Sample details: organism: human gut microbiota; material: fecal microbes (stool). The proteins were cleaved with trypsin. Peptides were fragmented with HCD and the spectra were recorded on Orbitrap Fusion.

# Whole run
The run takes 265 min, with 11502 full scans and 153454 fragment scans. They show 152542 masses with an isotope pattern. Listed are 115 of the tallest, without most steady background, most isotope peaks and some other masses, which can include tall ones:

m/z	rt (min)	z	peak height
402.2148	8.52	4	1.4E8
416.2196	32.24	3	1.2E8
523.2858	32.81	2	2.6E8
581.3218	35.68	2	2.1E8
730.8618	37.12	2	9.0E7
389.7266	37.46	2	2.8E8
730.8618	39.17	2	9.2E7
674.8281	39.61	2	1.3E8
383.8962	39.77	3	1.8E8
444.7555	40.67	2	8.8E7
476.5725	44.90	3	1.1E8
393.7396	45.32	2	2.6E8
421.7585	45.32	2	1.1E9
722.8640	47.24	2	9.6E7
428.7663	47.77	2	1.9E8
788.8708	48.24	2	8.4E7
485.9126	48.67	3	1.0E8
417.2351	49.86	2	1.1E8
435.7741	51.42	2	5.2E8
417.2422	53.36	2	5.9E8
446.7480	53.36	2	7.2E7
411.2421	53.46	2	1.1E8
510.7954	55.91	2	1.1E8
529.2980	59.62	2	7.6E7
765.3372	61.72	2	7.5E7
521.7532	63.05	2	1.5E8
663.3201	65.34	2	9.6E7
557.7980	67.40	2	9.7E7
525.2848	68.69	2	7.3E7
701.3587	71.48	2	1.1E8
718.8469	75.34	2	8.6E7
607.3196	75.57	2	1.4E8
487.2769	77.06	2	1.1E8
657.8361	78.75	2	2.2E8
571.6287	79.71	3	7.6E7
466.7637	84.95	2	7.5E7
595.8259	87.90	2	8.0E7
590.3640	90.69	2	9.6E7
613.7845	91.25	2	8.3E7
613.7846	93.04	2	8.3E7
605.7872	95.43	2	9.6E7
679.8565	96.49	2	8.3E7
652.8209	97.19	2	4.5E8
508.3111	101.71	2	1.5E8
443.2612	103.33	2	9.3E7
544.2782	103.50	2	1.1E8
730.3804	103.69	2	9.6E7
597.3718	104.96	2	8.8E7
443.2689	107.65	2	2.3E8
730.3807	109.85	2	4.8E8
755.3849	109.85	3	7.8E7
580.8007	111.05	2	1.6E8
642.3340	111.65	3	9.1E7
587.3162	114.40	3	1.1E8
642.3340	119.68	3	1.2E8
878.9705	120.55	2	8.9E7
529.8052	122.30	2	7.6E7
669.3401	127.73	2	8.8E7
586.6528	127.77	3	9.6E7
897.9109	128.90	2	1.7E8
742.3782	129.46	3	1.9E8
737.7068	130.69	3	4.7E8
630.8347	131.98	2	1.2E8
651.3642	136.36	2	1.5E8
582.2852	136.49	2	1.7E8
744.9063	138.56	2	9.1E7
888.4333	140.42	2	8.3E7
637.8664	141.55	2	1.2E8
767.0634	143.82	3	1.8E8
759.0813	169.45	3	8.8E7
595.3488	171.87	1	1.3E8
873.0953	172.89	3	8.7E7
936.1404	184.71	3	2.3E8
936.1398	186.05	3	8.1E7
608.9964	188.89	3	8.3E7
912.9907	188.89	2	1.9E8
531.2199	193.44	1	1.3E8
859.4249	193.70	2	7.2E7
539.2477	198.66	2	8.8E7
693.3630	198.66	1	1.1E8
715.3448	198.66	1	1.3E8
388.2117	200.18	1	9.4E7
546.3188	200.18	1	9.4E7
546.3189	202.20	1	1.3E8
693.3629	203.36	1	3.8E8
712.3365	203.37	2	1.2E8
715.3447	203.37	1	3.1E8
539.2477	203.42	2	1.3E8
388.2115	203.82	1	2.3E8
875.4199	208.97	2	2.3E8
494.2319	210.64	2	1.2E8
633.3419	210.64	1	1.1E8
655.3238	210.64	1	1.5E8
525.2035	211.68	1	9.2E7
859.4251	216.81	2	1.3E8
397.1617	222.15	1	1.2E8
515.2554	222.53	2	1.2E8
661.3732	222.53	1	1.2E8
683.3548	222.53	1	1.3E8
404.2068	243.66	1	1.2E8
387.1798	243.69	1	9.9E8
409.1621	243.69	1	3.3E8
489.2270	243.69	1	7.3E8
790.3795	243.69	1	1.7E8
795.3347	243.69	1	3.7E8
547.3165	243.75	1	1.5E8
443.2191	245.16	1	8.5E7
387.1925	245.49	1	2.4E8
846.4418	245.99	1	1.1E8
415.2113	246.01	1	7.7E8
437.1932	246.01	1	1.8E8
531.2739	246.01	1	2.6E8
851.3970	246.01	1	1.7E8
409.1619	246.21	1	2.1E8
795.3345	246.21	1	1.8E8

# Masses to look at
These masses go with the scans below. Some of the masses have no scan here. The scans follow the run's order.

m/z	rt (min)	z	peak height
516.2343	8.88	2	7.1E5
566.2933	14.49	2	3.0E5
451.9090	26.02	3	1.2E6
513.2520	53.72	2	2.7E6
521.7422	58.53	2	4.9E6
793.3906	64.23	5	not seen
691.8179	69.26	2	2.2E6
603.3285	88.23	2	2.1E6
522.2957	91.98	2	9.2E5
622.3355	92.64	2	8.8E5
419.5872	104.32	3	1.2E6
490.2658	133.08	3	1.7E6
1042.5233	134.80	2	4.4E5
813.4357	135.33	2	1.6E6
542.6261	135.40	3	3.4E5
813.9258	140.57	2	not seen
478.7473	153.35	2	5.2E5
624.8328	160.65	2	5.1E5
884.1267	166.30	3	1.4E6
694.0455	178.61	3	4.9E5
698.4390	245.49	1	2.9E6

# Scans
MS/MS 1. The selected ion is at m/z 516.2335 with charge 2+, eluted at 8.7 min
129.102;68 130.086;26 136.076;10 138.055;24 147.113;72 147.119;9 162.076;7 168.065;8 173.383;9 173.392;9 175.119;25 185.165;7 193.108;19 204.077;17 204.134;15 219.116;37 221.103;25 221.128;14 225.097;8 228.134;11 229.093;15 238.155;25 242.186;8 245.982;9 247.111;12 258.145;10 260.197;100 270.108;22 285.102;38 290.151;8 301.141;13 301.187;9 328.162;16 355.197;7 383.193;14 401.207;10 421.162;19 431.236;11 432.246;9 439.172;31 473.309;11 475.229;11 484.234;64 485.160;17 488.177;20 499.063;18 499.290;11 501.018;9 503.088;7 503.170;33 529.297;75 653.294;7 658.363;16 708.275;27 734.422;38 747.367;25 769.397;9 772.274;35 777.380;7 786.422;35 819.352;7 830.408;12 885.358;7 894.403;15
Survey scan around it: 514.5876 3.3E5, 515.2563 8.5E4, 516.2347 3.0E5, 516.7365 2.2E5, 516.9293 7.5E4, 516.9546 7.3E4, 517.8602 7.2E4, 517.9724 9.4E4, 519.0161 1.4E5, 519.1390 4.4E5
Sequences that fit:
1) HM[Oxidation]W[Dioxidation]PGDIK 90%
Assigned peaks: 147.113 -> y1, 260.197 -> y2, 432.246 -> y4, 529.297 -> y5, 747.367 -> y6, 894.403 -> y7, 285.102 -> b2, 503.170 -> b3, 772.274 -> b6, 885.358 -> b7, 129.102 -> y1-H2O, 130.086 -> y1-NH3, 242.186 -> y2-H2O, 830.408 -> y7-CH4SO, 221.103 -> b2-CH4SO, 439.172 -> b3-CH4SO, 485.160 -> b3-H2O, 708.275 -> b6-CH4SO, 484.234 -> precursor-CH4SO++, 270.108 -> PGD internal, 383.193 -> PGDI internal, 488.177 -> W[Dioxidation]PGD internal

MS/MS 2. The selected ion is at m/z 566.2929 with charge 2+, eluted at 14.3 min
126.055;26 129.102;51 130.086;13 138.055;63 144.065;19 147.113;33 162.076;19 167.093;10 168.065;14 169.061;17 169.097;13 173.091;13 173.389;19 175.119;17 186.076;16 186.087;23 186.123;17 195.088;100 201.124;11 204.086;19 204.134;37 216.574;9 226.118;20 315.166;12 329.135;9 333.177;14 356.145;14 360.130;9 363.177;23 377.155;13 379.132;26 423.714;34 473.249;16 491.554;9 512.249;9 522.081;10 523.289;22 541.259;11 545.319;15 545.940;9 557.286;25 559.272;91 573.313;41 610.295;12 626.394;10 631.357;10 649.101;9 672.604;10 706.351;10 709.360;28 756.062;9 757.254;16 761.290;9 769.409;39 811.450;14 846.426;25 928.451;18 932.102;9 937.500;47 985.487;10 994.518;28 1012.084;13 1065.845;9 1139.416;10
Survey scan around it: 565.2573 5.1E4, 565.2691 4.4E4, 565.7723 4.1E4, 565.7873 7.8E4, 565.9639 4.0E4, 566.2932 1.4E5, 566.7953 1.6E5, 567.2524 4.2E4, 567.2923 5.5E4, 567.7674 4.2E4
Sequences that fit:
1) HGPAPIPEEGK 99%
Assigned peaks: 147.113 -> y1, 204.134 -> y2, 333.177 -> y3, 559.272 -> y5, 769.409 -> y7, 937.500 -> y9, 994.518 -> y10, 195.088 -> b2, 363.177 -> b4, 573.313 -> b6, 928.451 -> b9, 129.102 -> y1-H2O, 130.086 -> y1-NH3, 186.123 -> y2-H2O, 315.166 -> y3-H2O, 541.259 -> y5-H2O, 167.093 -> a2, 545.319 -> a6, 557.286 -> precursor-H2O++, 169.097 -> PA internal, 226.118 -> GPA internal, 356.145 -> PEE internal

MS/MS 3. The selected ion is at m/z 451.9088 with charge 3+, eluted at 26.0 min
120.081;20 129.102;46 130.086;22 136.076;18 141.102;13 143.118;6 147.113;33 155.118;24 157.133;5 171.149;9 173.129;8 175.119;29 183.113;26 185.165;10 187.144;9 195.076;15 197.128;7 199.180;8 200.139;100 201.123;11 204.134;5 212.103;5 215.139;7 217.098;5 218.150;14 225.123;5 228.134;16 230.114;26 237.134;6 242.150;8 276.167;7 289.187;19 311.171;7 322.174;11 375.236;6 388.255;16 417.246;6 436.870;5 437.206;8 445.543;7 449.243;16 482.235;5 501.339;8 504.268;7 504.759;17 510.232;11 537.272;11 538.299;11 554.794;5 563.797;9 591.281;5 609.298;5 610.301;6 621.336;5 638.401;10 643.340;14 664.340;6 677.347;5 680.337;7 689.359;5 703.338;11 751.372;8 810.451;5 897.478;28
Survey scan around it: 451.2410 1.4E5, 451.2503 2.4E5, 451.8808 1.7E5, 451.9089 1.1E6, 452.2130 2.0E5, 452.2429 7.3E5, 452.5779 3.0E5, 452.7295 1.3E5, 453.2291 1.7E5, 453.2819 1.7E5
Sequences that fit:
1) NITQSGDHIVAAK 99%
Assigned peaks: 147.113 -> y1, 218.150 -> y2, 289.187 -> y3, 388.255 -> y4, 501.339 -> y5, 638.401 -> y6, 810.451 -> y8, 897.478 -> y9, 449.243 -> y9++, 563.797 -> y11++, 228.134 -> b2, 129.102 -> y1-H2O, 130.086 -> y1-NH3, 201.123 -> y2-NH3, 504.268 -> y10-H2O++, 504.759 -> y10-NH3++, 554.794 -> y11-H2O++, 311.171 -> b3-H2O, 200.139 -> a2, 187.144 -> IT-CO internal, 197.128 -> IT-H2O internal, 212.103 -> TQ-H2O internal, 215.139 -> IT internal, 230.114 -> TQ internal, 242.150 -> VAA internal

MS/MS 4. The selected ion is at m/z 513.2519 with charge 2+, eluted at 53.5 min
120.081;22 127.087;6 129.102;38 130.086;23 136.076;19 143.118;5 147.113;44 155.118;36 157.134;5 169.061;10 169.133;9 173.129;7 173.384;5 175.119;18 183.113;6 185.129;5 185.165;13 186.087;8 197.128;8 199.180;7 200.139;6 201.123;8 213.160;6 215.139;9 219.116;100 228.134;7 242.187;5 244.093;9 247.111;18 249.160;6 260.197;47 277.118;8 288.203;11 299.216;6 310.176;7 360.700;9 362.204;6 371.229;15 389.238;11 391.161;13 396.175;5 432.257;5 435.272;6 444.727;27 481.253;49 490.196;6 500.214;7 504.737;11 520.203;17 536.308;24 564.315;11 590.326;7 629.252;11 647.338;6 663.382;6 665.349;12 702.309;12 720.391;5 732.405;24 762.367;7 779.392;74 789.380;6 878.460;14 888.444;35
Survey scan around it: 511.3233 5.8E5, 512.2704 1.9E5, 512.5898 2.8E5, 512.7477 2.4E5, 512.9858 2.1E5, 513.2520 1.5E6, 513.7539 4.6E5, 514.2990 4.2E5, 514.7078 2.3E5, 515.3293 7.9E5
Sequences that fit:
1) VM[Oxidation]NEEFLK 90%
2) VM[Oxidation]NEFELK 5%
Two adjacent residues could be the other way round.
Assigned peaks under the best match: 147.113 -> y1, 260.197 -> y2, 536.308 -> y4, 665.349 -> y5, 779.392 -> y6, 247.111 -> b2, 490.196 -> b4, 129.102 -> y1-H2O, 130.086 -> y1-NH3, 242.187 -> y2-H2O, 647.338 -> y5-H2O, 762.367 -> y6-NH3, 183.113 -> b2-CH4SO, 702.309 -> b6-CH4SO, 219.116 -> a2, 481.253 -> precursor-CH4SO++, 504.737 -> precursor-NH3++, 244.093 -> NE internal, 277.118 -> EF internal, 520.203 -> NEEF internal, 120.081 -> Imm-F

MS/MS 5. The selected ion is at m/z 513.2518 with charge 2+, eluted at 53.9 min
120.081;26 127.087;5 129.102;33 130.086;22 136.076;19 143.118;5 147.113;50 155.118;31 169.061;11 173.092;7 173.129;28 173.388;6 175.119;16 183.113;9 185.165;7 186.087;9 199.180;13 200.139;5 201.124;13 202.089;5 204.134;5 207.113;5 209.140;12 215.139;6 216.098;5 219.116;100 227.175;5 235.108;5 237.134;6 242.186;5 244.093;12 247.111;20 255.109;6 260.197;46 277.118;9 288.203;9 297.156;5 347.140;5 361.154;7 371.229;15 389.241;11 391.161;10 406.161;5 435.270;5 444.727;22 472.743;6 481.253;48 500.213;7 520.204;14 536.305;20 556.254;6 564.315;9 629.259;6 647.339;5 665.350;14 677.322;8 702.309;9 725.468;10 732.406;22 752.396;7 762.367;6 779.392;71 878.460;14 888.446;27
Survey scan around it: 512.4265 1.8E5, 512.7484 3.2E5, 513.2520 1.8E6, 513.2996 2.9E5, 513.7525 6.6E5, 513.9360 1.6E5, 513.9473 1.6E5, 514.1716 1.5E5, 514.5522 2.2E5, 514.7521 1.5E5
The same precursor as scan 4 and at about the same time. The peaks in common include that scan's b2, y1, y2, y4, y5 and y6.
Sequences that fit:
1) VM[Oxidation]NEEFLK 85%
2) something else 15%
Assigned peaks: 147.113 -> y1, 260.197 -> y2, 536.305 -> y4, 665.350 -> y5, 779.392 -> y6, 247.111 -> b2, 361.154 -> b3, 129.102 -> y1-H2O, 130.086 -> y1-NH3, 242.186 -> y2-H2O, 647.339 -> y5-H2O, 762.367 -> y6-NH3, 183.113 -> b2-CH4SO, 297.156 -> b3-CH4SO, 702.309 -> b6-CH4SO, 219.116 -> a2, 481.253 -> precursor-CH4SO++, 406.161 -> EEF internal, 520.204 -> NEEF internal, 120.081 -> Imm-F

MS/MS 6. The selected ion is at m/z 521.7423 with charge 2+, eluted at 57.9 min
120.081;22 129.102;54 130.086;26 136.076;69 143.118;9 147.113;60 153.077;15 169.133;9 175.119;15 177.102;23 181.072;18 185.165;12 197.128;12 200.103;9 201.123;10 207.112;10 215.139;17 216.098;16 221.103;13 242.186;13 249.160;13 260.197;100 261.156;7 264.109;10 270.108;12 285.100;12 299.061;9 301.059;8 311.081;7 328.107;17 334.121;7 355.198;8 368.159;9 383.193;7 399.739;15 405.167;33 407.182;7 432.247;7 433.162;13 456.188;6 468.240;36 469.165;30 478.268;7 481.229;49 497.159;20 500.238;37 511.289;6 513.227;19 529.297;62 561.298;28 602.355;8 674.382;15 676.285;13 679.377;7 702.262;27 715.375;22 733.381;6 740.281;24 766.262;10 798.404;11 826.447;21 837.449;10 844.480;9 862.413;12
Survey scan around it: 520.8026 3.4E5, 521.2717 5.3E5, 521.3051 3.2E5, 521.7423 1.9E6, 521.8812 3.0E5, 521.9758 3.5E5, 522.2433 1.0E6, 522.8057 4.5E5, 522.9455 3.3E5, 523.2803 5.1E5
Relative to scan 1, this peptide measures about 11.02 Da heavier. Recurring here: scan 1's y1, y2, y4 and y5.
Sequences that fit:
1) [Carbamyl]-HM[Oxidation]WPGDIK 90%
Assigned peaks: 147.113 -> y1, 260.197 -> y2, 432.247 -> y4, 529.297 -> y5, 715.375 -> y6, 862.413 -> y7, 181.072 -> b1, 328.107 -> b2, 129.102 -> y1-H2O, 130.086 -> y1-NH3, 242.186 -> y2-H2O, 511.289 -> y5-H2O, 264.109 -> b2-CH4SO, 153.077 -> a1, 513.227 -> precursor-NH3++, 270.108 -> PGD internal, 383.193 -> PGDI internal, 456.188 -> WPGD internal

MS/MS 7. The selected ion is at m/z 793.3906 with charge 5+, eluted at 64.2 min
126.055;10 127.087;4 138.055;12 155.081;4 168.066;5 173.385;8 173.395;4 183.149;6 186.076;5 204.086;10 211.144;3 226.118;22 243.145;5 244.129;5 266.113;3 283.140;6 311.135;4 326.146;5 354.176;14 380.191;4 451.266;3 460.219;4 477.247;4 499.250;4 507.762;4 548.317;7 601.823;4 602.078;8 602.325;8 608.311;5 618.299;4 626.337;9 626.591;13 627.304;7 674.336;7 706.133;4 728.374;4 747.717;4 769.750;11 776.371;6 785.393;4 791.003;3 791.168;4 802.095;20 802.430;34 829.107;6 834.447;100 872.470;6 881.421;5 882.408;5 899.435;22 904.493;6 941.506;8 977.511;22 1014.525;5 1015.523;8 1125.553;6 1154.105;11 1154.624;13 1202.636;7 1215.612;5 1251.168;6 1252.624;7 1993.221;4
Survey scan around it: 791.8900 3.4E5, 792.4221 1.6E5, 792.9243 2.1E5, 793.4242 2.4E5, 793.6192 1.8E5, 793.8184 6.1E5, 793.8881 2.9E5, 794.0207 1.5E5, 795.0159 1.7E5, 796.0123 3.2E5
Sequences that fit:
1) KGGIM[Oxidation]ASSYVGGLSGAFIPVSEDKN[Deamidated]MIDAAASGC[Carbamidomethyl]LTLEK picked at isotope +1 30%
2) something else 70%
Assigned peaks: 618.299 -> y12++, 1125.553 -> y21++, 243.145 -> b3, 226.118 -> b3-NH3

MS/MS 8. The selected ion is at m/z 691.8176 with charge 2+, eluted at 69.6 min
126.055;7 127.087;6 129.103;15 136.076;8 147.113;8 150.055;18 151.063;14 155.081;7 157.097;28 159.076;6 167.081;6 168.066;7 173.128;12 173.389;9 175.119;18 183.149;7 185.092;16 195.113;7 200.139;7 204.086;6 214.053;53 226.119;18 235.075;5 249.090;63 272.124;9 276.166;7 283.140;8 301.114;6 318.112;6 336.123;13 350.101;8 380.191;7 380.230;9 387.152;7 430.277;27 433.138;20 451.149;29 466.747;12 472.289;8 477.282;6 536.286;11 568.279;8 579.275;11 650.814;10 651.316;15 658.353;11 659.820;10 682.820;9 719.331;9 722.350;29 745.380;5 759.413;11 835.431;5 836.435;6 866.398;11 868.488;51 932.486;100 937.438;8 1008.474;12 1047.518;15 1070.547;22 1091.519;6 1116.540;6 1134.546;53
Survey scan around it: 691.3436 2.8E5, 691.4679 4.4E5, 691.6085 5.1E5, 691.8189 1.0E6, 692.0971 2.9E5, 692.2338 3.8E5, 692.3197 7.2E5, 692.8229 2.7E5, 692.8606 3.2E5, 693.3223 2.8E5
Sequences that fit:
1) TM[Oxidation]SDPIADM[Oxidation]LTR 99%
Assigned peaks: 175.119 -> y1, 276.166 -> y2, 536.286 -> y4, 651.316 -> y5, 722.350 -> y6, 835.431 -> y7, 932.486 -> y8, 466.747 -> y8++, 1047.518 -> y9, 1134.546 -> y10, 249.090 -> b2, 336.123 -> b3, 451.149 -> b4, 472.289 -> y4-CH4SO, 658.353 -> y6-CH4SO, 868.488 -> y8-CH4SO, 1070.547 -> y10-CH4SO, 1116.540 -> y10-H2O, 185.092 -> b2-CH4SO, 272.124 -> b3-CH4SO, 318.112 -> b3-H2O, 387.152 -> b4-CH4SO, 433.138 -> b4-H2O, 659.820 -> precursor-CH4SO++, 235.075 -> M[Oxidation]S internal, 350.101 -> M[Oxidation]SD internal, 836.435 -> y7 M+1

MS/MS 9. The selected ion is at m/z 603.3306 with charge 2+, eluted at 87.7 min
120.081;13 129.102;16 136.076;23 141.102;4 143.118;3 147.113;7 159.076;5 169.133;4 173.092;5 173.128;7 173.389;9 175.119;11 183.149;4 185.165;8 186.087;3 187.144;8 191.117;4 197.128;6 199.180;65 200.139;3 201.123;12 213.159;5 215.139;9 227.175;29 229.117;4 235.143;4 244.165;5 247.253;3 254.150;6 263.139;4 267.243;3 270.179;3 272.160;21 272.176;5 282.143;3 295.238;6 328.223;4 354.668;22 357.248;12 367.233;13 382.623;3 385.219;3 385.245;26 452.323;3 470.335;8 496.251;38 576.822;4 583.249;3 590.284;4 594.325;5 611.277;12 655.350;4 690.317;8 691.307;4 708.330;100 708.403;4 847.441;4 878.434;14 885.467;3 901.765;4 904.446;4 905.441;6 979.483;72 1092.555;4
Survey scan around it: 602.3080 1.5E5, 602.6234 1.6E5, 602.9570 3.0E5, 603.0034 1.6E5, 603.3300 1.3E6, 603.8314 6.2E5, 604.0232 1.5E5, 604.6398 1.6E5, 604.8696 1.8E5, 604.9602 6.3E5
Sequences that fit:
1) IITGLPDTYGR 99%
Assigned peaks: 175.119 -> y1, 496.251 -> y4, 611.277 -> y5, 708.330 -> y6, 354.668 -> y6++, 878.434 -> y8, 979.483 -> y9, 227.175 -> b2, 328.223 -> b3, 385.245 -> b4, 690.317 -> y6-H2O, 691.307 -> y6-NH3, 367.233 -> b4-H2O, 199.180 -> a2, 357.248 -> a4, 594.325 -> precursor-H2O++, 159.076 -> TG internal, 187.144 -> IT-CO internal, 197.128 -> IT-H2O internal, 215.139 -> IT internal, 254.150 -> ITG-H2O internal, 272.160 -> ITG internal, 136.076 -> Imm-Y

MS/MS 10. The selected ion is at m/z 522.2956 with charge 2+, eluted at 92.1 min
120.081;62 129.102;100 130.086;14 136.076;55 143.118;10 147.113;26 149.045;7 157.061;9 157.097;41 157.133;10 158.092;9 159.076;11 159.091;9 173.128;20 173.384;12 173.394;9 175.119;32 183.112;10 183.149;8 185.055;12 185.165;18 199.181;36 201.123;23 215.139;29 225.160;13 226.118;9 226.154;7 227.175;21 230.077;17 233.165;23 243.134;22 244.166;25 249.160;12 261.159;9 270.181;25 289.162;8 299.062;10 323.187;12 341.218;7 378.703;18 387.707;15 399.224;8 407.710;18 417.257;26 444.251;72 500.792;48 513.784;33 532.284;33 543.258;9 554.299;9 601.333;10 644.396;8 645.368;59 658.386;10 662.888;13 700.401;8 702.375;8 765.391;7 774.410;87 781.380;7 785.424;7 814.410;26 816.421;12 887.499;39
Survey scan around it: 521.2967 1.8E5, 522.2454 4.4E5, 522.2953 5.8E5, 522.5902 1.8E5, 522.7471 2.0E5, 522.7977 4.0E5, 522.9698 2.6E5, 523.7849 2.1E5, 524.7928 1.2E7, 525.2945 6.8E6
Sequences that fit:
1) [Carbamyl]-ILELDKNR 90%
Assigned peaks: 175.119 -> y1, 289.162 -> y2, 417.257 -> y3, 532.284 -> y4, 645.368 -> y5, 323.187 -> y5++, 774.410 -> y6, 387.707 -> y6++, 887.499 -> y7, 444.251 -> y7++, 157.097 -> b1, 270.181 -> b2, 399.224 -> b3, 158.092 -> y1-NH3, 378.703 -> y6-H2O++, 129.102 -> a1, 513.784 -> precursor-NH3++, 215.139 -> LE-CO internal, 243.134 -> LE internal

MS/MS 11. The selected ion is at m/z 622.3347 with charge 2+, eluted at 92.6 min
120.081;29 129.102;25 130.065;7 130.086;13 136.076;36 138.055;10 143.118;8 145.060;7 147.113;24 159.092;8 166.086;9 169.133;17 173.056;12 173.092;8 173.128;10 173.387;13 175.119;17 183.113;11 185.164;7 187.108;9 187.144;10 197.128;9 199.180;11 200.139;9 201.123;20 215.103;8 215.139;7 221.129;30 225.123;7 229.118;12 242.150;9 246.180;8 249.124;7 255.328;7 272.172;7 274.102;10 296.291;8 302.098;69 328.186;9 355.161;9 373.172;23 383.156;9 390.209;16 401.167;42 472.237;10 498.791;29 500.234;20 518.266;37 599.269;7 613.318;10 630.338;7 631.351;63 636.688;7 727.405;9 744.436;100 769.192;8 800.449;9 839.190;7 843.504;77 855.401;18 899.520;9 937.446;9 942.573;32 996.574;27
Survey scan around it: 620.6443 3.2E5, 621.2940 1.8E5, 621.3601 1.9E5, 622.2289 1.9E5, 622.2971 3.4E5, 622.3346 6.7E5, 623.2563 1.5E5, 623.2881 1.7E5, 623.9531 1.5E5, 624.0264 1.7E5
Sequences that fit:
1) DGEVVLLQNTR 99%
Assigned peaks: 175.119 -> y1, 390.209 -> y3, 518.266 -> y4, 631.351 -> y5, 744.436 -> y6, 843.504 -> y7, 942.573 -> y8, 173.056 -> b2, 302.098 -> b3, 401.167 -> b4, 500.234 -> b5, 613.318 -> b6, 727.405 -> y6-NH3, 383.156 -> b4-H2O, 145.060 -> a2, 274.102 -> a3, 373.172 -> a4, 472.237 -> a5, 201.123 -> EV-CO internal, 229.118 -> EV internal, 242.150 -> LQ internal, 328.186 -> EVV internal

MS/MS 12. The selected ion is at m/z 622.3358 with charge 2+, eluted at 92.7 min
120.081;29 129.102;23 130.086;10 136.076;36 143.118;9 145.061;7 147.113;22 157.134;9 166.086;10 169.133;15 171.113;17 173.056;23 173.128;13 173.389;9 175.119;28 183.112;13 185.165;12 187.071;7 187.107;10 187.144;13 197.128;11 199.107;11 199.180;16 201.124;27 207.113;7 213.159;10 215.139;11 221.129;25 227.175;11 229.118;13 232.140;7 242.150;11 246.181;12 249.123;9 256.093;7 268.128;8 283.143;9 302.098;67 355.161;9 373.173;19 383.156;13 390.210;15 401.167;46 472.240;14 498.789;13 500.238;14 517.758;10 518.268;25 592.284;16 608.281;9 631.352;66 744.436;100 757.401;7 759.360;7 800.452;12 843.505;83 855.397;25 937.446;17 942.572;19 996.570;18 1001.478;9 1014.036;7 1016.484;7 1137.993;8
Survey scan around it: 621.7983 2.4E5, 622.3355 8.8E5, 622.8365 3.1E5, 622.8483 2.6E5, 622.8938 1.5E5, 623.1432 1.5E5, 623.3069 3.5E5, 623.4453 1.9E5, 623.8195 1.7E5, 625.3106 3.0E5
The same precursor as scan 11 and at about the same time. The peaks in common include that scan's b5, y1, y3, y4, y5, y6, y7 and y8.
Sequences that fit:
1) DGEVVLLQNTR 99%
Assigned peaks: 175.119 -> y1, 390.210 -> y3, 518.268 -> y4, 631.352 -> y5, 744.436 -> y6, 843.505 -> y7, 942.572 -> y8, 173.056 -> b2, 302.098 -> b3, 401.167 -> b4, 500.238 -> b5, 383.156 -> b4-H2O, 145.061 -> a2, 373.173 -> a4, 472.240 -> a5, 185.165 -> VL-CO internal, 187.071 -> GE internal, 199.180 -> LL-CO internal, 201.124 -> EV-CO internal, 213.159 -> VL internal, 227.175 -> LL internal, 229.118 -> EV internal, 242.150 -> LQ internal

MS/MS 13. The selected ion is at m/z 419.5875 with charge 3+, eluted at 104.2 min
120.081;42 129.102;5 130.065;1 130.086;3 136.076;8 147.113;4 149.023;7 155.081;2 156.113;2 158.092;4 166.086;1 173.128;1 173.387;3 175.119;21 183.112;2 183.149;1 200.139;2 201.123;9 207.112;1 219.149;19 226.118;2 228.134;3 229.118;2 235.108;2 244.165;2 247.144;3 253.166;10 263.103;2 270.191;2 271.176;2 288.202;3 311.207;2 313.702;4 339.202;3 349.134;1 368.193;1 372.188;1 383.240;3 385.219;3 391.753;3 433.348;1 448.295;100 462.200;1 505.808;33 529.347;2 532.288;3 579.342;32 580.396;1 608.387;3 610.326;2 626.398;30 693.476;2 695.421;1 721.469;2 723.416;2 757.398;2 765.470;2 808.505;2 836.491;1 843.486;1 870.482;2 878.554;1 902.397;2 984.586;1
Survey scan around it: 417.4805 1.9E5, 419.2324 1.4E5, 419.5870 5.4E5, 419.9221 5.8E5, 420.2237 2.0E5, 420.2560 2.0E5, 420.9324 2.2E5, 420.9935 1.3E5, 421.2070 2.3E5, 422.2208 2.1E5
Sequences that fit:
1) VFDLRPGAIIR 99%
Assigned peaks: 175.119 -> y1, 288.202 -> y2, 529.347 -> y5, 626.398 -> y6, 313.702 -> y6++, 391.753 -> y7++, 448.295 -> y8++, 505.808 -> y9++, 579.342 -> y10++, 247.144 -> b2, 158.092 -> y1-NH3, 270.191 -> y2-H2O, 271.176 -> y2-NH3, 765.470 -> y7-NH3, 383.240 -> y7-NH3++, 878.554 -> y8-NH3, 219.149 -> a2, 155.081 -> PG internal, 201.123 -> DL-CO internal, 226.118 -> PGA internal, 229.118 -> DL internal, 235.108 -> FD-CO internal, 263.103 -> FD internal, 339.202 -> PGAI internal, 385.219 -> DLR internal, 532.288 -> FDLR internal, 120.081 -> Imm-F

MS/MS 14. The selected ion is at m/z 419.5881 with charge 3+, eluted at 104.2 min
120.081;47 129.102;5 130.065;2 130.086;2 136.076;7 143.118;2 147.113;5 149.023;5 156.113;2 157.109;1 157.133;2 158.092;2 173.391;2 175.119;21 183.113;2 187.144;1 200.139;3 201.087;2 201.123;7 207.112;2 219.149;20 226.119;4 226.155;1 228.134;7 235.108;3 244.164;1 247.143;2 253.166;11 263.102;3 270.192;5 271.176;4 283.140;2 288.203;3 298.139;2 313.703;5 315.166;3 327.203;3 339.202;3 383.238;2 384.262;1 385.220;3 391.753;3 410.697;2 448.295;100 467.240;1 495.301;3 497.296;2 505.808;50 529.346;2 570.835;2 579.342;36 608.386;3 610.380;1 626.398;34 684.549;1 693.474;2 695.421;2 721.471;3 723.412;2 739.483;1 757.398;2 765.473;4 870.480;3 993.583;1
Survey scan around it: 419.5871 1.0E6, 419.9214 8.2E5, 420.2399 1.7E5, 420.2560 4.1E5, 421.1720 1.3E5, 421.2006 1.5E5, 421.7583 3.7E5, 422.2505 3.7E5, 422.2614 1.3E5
Same precursor as scan 13 and at about the same time. The peaks in common include scan 13's y2, y5, y6, y6++, y7++, y8++, y9++ and y10++.
Sequences that fit:
1) VFDLRPGAIIR 99%
Assigned peaks: 175.119 -> y1, 288.203 -> y2, 529.346 -> y5, 626.398 -> y6, 313.703 -> y6++, 391.753 -> y7++, 448.295 -> y8++, 505.808 -> y9++, 579.342 -> y10++, 247.143 -> b2, 157.109 -> y1-H2O, 158.092 -> y1-NH3, 270.192 -> y2-H2O, 271.176 -> y2-NH3, 384.262 -> y3-NH3, 765.473 -> y7-NH3, 383.238 -> y7-NH3++, 993.583 -> y9-NH3, 497.296 -> y9-NH3++, 570.835 -> y10-NH3++, 219.149 -> a2, 226.119 -> PGA internal, 235.108 -> FD-CO internal, 263.102 -> FD internal, 339.202 -> PGAI internal, 385.220 -> DLR internal, 120.081 -> Imm-F

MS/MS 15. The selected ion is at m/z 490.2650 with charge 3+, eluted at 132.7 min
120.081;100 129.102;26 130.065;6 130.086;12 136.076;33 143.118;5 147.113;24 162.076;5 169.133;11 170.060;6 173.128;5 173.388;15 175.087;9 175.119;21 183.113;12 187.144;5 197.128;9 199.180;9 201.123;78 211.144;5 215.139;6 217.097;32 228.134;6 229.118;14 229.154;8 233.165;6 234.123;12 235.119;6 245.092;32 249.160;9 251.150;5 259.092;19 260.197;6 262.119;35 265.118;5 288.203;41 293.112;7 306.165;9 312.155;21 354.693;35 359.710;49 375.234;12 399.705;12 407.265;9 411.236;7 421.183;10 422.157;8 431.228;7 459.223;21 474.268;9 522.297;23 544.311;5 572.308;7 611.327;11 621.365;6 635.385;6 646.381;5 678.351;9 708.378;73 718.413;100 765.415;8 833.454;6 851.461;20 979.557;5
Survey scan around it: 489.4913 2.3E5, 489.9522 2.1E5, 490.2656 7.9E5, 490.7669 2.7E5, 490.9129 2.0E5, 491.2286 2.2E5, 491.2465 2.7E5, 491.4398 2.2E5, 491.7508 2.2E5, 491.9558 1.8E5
Sequences that fit:
1) LNDFKSELFSLR 99%
Assigned peaks: 175.119 -> y1, 288.203 -> y2, 375.234 -> y3, 635.385 -> y5, 851.461 -> y7, 979.557 -> y8, 678.351 -> y11++, 228.134 -> b2, 833.454 -> y7-H2O, 120.081 -> Imm-F

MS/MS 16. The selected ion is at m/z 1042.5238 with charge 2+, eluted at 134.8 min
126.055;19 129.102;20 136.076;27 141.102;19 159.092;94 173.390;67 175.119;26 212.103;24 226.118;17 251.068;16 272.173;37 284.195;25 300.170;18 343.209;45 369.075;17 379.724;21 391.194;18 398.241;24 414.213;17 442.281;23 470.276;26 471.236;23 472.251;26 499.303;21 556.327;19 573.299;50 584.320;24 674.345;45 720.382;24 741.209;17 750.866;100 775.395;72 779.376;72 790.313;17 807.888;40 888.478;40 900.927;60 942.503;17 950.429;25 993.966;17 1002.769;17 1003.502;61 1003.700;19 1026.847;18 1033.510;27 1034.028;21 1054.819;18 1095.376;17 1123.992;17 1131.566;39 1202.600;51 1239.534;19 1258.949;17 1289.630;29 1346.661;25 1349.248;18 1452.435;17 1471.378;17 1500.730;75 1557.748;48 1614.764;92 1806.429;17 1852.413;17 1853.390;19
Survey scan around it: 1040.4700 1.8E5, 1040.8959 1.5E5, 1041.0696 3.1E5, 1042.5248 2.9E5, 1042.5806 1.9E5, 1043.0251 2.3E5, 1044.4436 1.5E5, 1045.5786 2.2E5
Sequences that fit:
1) IGLWGGPGGSAQDITTTEAPR 99%
Assigned peaks: 175.119 -> y1, 272.173 -> y2, 343.209 -> y3, 472.251 -> y4, 573.299 -> y5, 674.345 -> y6, 775.395 -> y7, 888.478 -> y8, 1003.502 -> y9, 1131.566 -> y10, 1202.600 -> y11, 1289.630 -> y12, 1346.661 -> y13, 1500.730 -> y15, 750.866 -> y15++, 1557.748 -> y16, 779.376 -> y16++, 1614.764 -> y17, 807.888 -> y17++, 900.927 -> y18++, 284.195 -> b3, 470.276 -> b4, 584.320 -> b6, 720.382 -> b8-H2O, 442.281 -> a4, 556.327 -> a6, 1033.510 -> precursor-H2O++, 212.103 -> GGP internal, 300.170 -> LW internal, 414.213 -> GLWG internal, 159.092 -> Imm-W

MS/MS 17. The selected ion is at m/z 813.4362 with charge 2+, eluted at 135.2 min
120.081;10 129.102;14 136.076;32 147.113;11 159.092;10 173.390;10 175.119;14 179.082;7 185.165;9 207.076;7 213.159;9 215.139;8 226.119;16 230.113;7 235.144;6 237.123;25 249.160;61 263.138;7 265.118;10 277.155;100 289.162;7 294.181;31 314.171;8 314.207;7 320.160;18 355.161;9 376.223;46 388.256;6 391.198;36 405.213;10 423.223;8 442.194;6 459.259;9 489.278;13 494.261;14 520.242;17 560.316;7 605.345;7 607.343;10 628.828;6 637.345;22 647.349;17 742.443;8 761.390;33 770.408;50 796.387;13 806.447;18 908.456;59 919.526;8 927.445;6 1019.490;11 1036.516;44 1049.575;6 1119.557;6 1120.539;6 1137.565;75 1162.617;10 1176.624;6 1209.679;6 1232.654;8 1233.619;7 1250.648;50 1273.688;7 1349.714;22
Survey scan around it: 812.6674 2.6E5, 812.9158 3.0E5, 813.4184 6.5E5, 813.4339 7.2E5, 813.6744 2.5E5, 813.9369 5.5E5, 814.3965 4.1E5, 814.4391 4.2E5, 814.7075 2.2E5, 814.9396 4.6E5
Sequences that fit:
1) IYVLTQFNSASLNR 99%
Assigned peaks: 175.119 -> y1, 289.162 -> y2, 489.278 -> y4, 560.316 -> y5, 647.349 -> y6, 761.390 -> y7, 908.456 -> y8, 1036.516 -> y9, 1137.565 -> y10, 1250.648 -> y11, 1349.714 -> y12, 277.155 -> b2, 376.223 -> b3, 1019.490 -> y9-NH3, 1119.557 -> y10-H2O, 1120.539 -> y10-NH3, 1233.619 -> y11-NH3, 249.160 -> a2, 185.165 -> VL-CO internal, 213.159 -> VL internal, 215.139 -> LT internal, 230.113 -> TQ internal, 235.144 -> YV-CO internal, 263.138 -> YV internal, 314.207 -> VLT internal, 120.081 -> Imm-F, 136.076 -> Imm-Y

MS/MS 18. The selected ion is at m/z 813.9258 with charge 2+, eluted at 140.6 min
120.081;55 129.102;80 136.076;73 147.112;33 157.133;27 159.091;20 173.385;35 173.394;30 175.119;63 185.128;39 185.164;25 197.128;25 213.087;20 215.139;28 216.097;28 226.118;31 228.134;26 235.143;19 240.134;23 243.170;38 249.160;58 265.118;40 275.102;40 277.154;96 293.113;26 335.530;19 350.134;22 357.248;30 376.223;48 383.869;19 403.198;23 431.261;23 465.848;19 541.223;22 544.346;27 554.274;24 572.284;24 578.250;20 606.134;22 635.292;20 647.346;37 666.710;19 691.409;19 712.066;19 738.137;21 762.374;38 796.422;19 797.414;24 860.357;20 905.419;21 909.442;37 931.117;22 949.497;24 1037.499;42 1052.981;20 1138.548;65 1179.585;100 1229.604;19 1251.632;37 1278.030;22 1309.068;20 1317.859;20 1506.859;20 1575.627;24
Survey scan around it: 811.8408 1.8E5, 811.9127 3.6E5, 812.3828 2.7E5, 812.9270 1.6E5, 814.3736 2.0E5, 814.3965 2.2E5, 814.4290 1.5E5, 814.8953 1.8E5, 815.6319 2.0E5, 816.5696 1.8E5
Relative to scan 17, this peptide measures about 0.98 Da heavier. Shared peaks include scan 17's b2, b3, y1 and y6. Shifted by that mass: scan 17's y7 to 762.374, y8 to 909.442, y9 to 1037.499, y10 to 1138.548, y11 to 1251.632.
Sequences that fit:
1) IYVLTQFN[Deamidated]SASLNR 98%
Assigned peaks: 175.119 -> y1, 647.346 -> y6, 762.374 -> y7, 909.442 -> y8, 1037.499 -> y9, 1138.548 -> y10, 1251.632 -> y11, 277.154 -> b2, 376.223 -> b3, 249.160 -> a2, 350.134 -> FN[Deamidated]S internal, 120.081 -> Imm-F, 136.076 -> Imm-Y

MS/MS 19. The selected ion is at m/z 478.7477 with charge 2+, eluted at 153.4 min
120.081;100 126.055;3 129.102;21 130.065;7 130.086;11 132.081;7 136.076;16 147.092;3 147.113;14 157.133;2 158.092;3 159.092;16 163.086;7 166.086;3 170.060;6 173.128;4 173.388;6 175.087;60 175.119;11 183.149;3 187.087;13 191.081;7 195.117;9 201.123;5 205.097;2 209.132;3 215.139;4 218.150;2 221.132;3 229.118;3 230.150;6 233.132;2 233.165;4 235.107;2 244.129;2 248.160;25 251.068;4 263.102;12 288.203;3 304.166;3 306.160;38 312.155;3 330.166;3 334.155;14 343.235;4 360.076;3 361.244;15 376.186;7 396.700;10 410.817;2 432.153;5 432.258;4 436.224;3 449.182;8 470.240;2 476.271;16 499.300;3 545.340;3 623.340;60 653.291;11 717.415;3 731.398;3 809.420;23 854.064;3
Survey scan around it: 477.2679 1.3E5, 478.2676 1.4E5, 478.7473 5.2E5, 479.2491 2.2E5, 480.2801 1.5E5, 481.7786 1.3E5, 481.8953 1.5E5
Sequences that fit:
1) FWFDLTK 99%
Assigned peaks: 147.113 -> y1, 248.160 -> y2, 361.244 -> y3, 476.271 -> y4, 623.340 -> y5, 809.420 -> y6, 334.155 -> b2, 129.102 -> y1-H2O, 130.086 -> y1-NH3, 230.150 -> y2-H2O, 343.235 -> y3-H2O, 396.700 -> y6-NH3++, 306.160 -> a2, 201.123 -> DL-CO internal, 215.139 -> LT internal, 229.118 -> DL internal, 235.107 -> FD-CO internal, 263.102 -> FD internal, 312.155 -> DLT-H2O internal, 330.166 -> DLT internal, 376.186 -> FDL internal, 449.182 -> WFD internal, 120.081 -> Imm-F, 159.092 -> Imm-W

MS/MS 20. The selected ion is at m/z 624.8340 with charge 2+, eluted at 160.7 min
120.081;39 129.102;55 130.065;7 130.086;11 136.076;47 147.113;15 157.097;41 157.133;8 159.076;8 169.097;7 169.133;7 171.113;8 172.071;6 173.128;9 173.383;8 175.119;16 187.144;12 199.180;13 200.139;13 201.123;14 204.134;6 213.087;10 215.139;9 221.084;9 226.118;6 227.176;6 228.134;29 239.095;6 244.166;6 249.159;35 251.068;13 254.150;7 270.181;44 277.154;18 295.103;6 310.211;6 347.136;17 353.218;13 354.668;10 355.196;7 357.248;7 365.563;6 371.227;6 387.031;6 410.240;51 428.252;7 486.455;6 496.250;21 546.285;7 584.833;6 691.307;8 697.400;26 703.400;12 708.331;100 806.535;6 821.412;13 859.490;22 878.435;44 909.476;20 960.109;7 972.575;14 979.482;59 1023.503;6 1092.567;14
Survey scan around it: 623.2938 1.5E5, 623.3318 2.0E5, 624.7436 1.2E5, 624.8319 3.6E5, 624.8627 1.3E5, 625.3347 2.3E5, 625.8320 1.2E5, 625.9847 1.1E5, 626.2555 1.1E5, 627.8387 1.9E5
Relative to scan 9, the neutral mass is about 43.01 Da heavier. Recurring here: scan 9's y1, y4, y6, y6++, y8 and y9. Shifted by that mass: scan 9's b2 to 270.181, b3 to 371.227, b4 to 428.252.
Sequences that fit:
1) [Carbamyl]-IITGLPDTYGR 90%
Assigned peaks: 175.119 -> y1, 496.250 -> y4, 708.331 -> y6, 354.668 -> y6++, 821.412 -> y7, 878.435 -> y8, 979.482 -> y9, 1092.567 -> y10, 157.097 -> b1, 270.181 -> b2, 371.227 -> b3, 428.252 -> b4, 691.307 -> y6-NH3, 353.218 -> b3-H2O, 410.240 -> b4-H2O, 129.102 -> a1, 159.076 -> TG internal, 171.113 -> GL internal, 187.144 -> IT-CO internal, 213.087 -> PD internal, 215.139 -> IT internal, 136.076 -> Imm-Y

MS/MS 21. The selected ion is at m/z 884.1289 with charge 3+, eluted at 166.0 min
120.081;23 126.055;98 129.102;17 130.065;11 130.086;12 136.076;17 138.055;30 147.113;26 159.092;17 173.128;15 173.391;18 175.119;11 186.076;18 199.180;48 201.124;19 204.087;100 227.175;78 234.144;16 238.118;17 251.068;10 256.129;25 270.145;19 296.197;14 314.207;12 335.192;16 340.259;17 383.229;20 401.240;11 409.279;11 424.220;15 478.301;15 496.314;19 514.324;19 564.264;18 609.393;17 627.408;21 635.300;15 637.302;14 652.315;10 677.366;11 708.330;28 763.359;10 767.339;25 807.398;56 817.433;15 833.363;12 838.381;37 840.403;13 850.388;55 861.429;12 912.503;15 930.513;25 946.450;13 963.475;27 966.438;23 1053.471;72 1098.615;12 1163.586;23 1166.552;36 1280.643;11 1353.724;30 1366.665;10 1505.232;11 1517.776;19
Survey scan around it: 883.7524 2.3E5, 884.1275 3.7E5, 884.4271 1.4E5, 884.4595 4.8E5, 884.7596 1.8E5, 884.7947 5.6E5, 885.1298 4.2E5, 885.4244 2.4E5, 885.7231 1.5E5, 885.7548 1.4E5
Sequences that fit:
1) LLISSLSESPASVSILSQADN[HexNAc]TSK 85%
2) something else 15%
Assigned peaks: 147.113 -> y1, 234.144 -> y2, 335.192 -> y3, 652.315 -> y4, 767.339 -> y5, 838.381 -> y6, 966.438 -> y7, 1053.471 -> y8, 1166.552 -> y9, 1366.665 -> y11, 227.175 -> b2, 340.259 -> b3, 514.324 -> b5, 627.408 -> b6, 930.513 -> b9, 129.102 -> y1-H2O, 130.086 -> y1-NH3, 159.092 -> y3-H2O++, 409.279 -> b4-H2O, 496.314 -> b5-H2O, 609.393 -> b6-H2O, 912.503 -> b9-H2O, 1353.724 -> b14-H2O, 199.180 -> a2, 173.128 -> IS-CO internal, 201.124 -> IS internal, 238.118 -> SPA-H2O internal, 256.129 -> SPA internal, 296.197 -> LIS-H2O internal, 314.207 -> LIS internal, 401.240 -> LISS internal

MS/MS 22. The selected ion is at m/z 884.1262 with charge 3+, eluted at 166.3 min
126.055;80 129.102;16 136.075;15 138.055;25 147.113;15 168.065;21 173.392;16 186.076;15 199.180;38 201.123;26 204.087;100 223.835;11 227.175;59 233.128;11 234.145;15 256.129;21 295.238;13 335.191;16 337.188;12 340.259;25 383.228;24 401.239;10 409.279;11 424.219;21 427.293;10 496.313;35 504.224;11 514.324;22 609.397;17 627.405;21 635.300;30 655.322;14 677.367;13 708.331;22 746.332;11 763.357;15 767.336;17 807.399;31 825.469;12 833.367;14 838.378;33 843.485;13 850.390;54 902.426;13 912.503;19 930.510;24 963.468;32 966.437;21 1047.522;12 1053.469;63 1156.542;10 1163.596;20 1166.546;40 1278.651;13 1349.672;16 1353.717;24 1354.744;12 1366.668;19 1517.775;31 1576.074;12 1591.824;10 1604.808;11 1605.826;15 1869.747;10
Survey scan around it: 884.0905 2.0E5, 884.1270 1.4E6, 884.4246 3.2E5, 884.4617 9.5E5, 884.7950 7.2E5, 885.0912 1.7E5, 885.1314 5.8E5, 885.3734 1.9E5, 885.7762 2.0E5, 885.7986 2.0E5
The same precursor as scan 21 and at about the same time. The peaks in common include that scan's y2, y3, y5, y6, y7, y8, y9 and y11.
Sequences that fit:
1) LLISSLSESPASVSILSQADN[HexNAc]TSK 70%
2) LLISSLSESPASVSILS[HexNAc]QADNTSK 10%
3) something else 20%
These differ only in where the modification sits.
Assigned peaks under the best match: 147.113 -> y1, 234.145 -> y2, 335.191 -> y3, 767.336 -> y5, 838.378 -> y6, 966.437 -> y7, 1053.469 -> y8, 1166.546 -> y9, 1366.668 -> y11, 227.175 -> b2, 340.259 -> b3, 427.293 -> b4, 514.324 -> b5, 627.405 -> b6, 843.485 -> b8, 930.510 -> b9, 129.102 -> y1-H2O, 409.279 -> b4-H2O, 496.313 -> b5-H2O, 609.397 -> b6-H2O, 825.469 -> b8-H2O, 912.503 -> b9-H2O, 1353.717 -> b14-H2O, 199.180 -> a2, 201.123 -> IS internal, 256.129 -> SPA internal, 401.239 -> LISS internal

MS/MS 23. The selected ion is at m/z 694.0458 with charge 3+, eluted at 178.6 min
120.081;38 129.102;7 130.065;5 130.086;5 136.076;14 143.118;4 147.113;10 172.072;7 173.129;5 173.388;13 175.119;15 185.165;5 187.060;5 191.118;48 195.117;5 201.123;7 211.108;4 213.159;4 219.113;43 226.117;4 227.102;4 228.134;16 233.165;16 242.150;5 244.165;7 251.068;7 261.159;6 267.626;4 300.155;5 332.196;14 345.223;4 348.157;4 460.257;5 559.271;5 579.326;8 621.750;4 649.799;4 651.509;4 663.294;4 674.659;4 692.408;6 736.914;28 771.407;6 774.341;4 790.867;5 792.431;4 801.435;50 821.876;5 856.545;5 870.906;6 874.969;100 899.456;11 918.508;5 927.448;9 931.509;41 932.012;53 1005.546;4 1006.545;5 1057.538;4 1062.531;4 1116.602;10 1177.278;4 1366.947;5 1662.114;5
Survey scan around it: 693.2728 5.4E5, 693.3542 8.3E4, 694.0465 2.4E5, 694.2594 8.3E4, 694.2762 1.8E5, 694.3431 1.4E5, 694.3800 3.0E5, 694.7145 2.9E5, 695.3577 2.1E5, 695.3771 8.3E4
Sequences that fit:
1) AFIFESLRPTPELSFAVR 99%
Assigned peaks: 175.119 -> y1, 345.223 -> y3, 579.326 -> y5, 692.408 -> y6, 918.508 -> y8, 1116.602 -> y10, 736.914 -> y13++, 801.435 -> y14++, 874.969 -> y15++, 931.509 -> y16++, 219.113 -> b2, 332.196 -> b3, 792.431 -> y14-H2O++, 191.118 -> a2, 173.129 -> SL-CO internal, 201.123 -> SL internal, 227.102 -> PE internal, 233.165 -> FI-CO internal, 261.159 -> FI internal, 120.081 -> Imm-F, 932.012 -> y16++ M+1

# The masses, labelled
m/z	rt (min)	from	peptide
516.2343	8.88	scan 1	HM[Oxidation]W[Dioxidation]PGDIK
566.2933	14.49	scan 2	HGPAPIPEEGK
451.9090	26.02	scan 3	NITQSGDHIVAAK
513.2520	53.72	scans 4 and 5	VM[Oxidation]NEEFLK
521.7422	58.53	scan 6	[Carbamyl]-HM[Oxidation]WPGDIK
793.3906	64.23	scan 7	KGGIM[Oxidation]ASSYVGGLSGAFIPVSEDKN[Deamidated]MIDAAASGC[Carbamidomethyl]LTLEK picked at isotope +1 (only a guess)
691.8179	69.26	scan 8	TM[Oxidation]SDPIADM[Oxidation]LTR
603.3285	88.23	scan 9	IITGLPDTYGR
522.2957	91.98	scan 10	[Carbamyl]-ILELDKNR
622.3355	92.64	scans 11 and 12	DGEVVLLQNTR
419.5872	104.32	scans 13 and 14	VFDLRPGAIIR
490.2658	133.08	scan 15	LNDFKSELFSLR
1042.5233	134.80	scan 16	IGLWGGPGGSAQDITTTEAPR
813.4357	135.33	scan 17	IYVLTQFNSASLNR
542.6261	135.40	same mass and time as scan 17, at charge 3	IYVLTQFNSASLNR
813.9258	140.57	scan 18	IYVLTQFN[Deamidated]SASLNR
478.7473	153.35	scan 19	FWFDLTK
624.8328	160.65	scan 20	[Carbamyl]-IITGLPDTYGR
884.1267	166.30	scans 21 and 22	LLISSLSESPASVSILSQADN[HexNAc]TSK
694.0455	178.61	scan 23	AFIFESLRPTPELSFAVR
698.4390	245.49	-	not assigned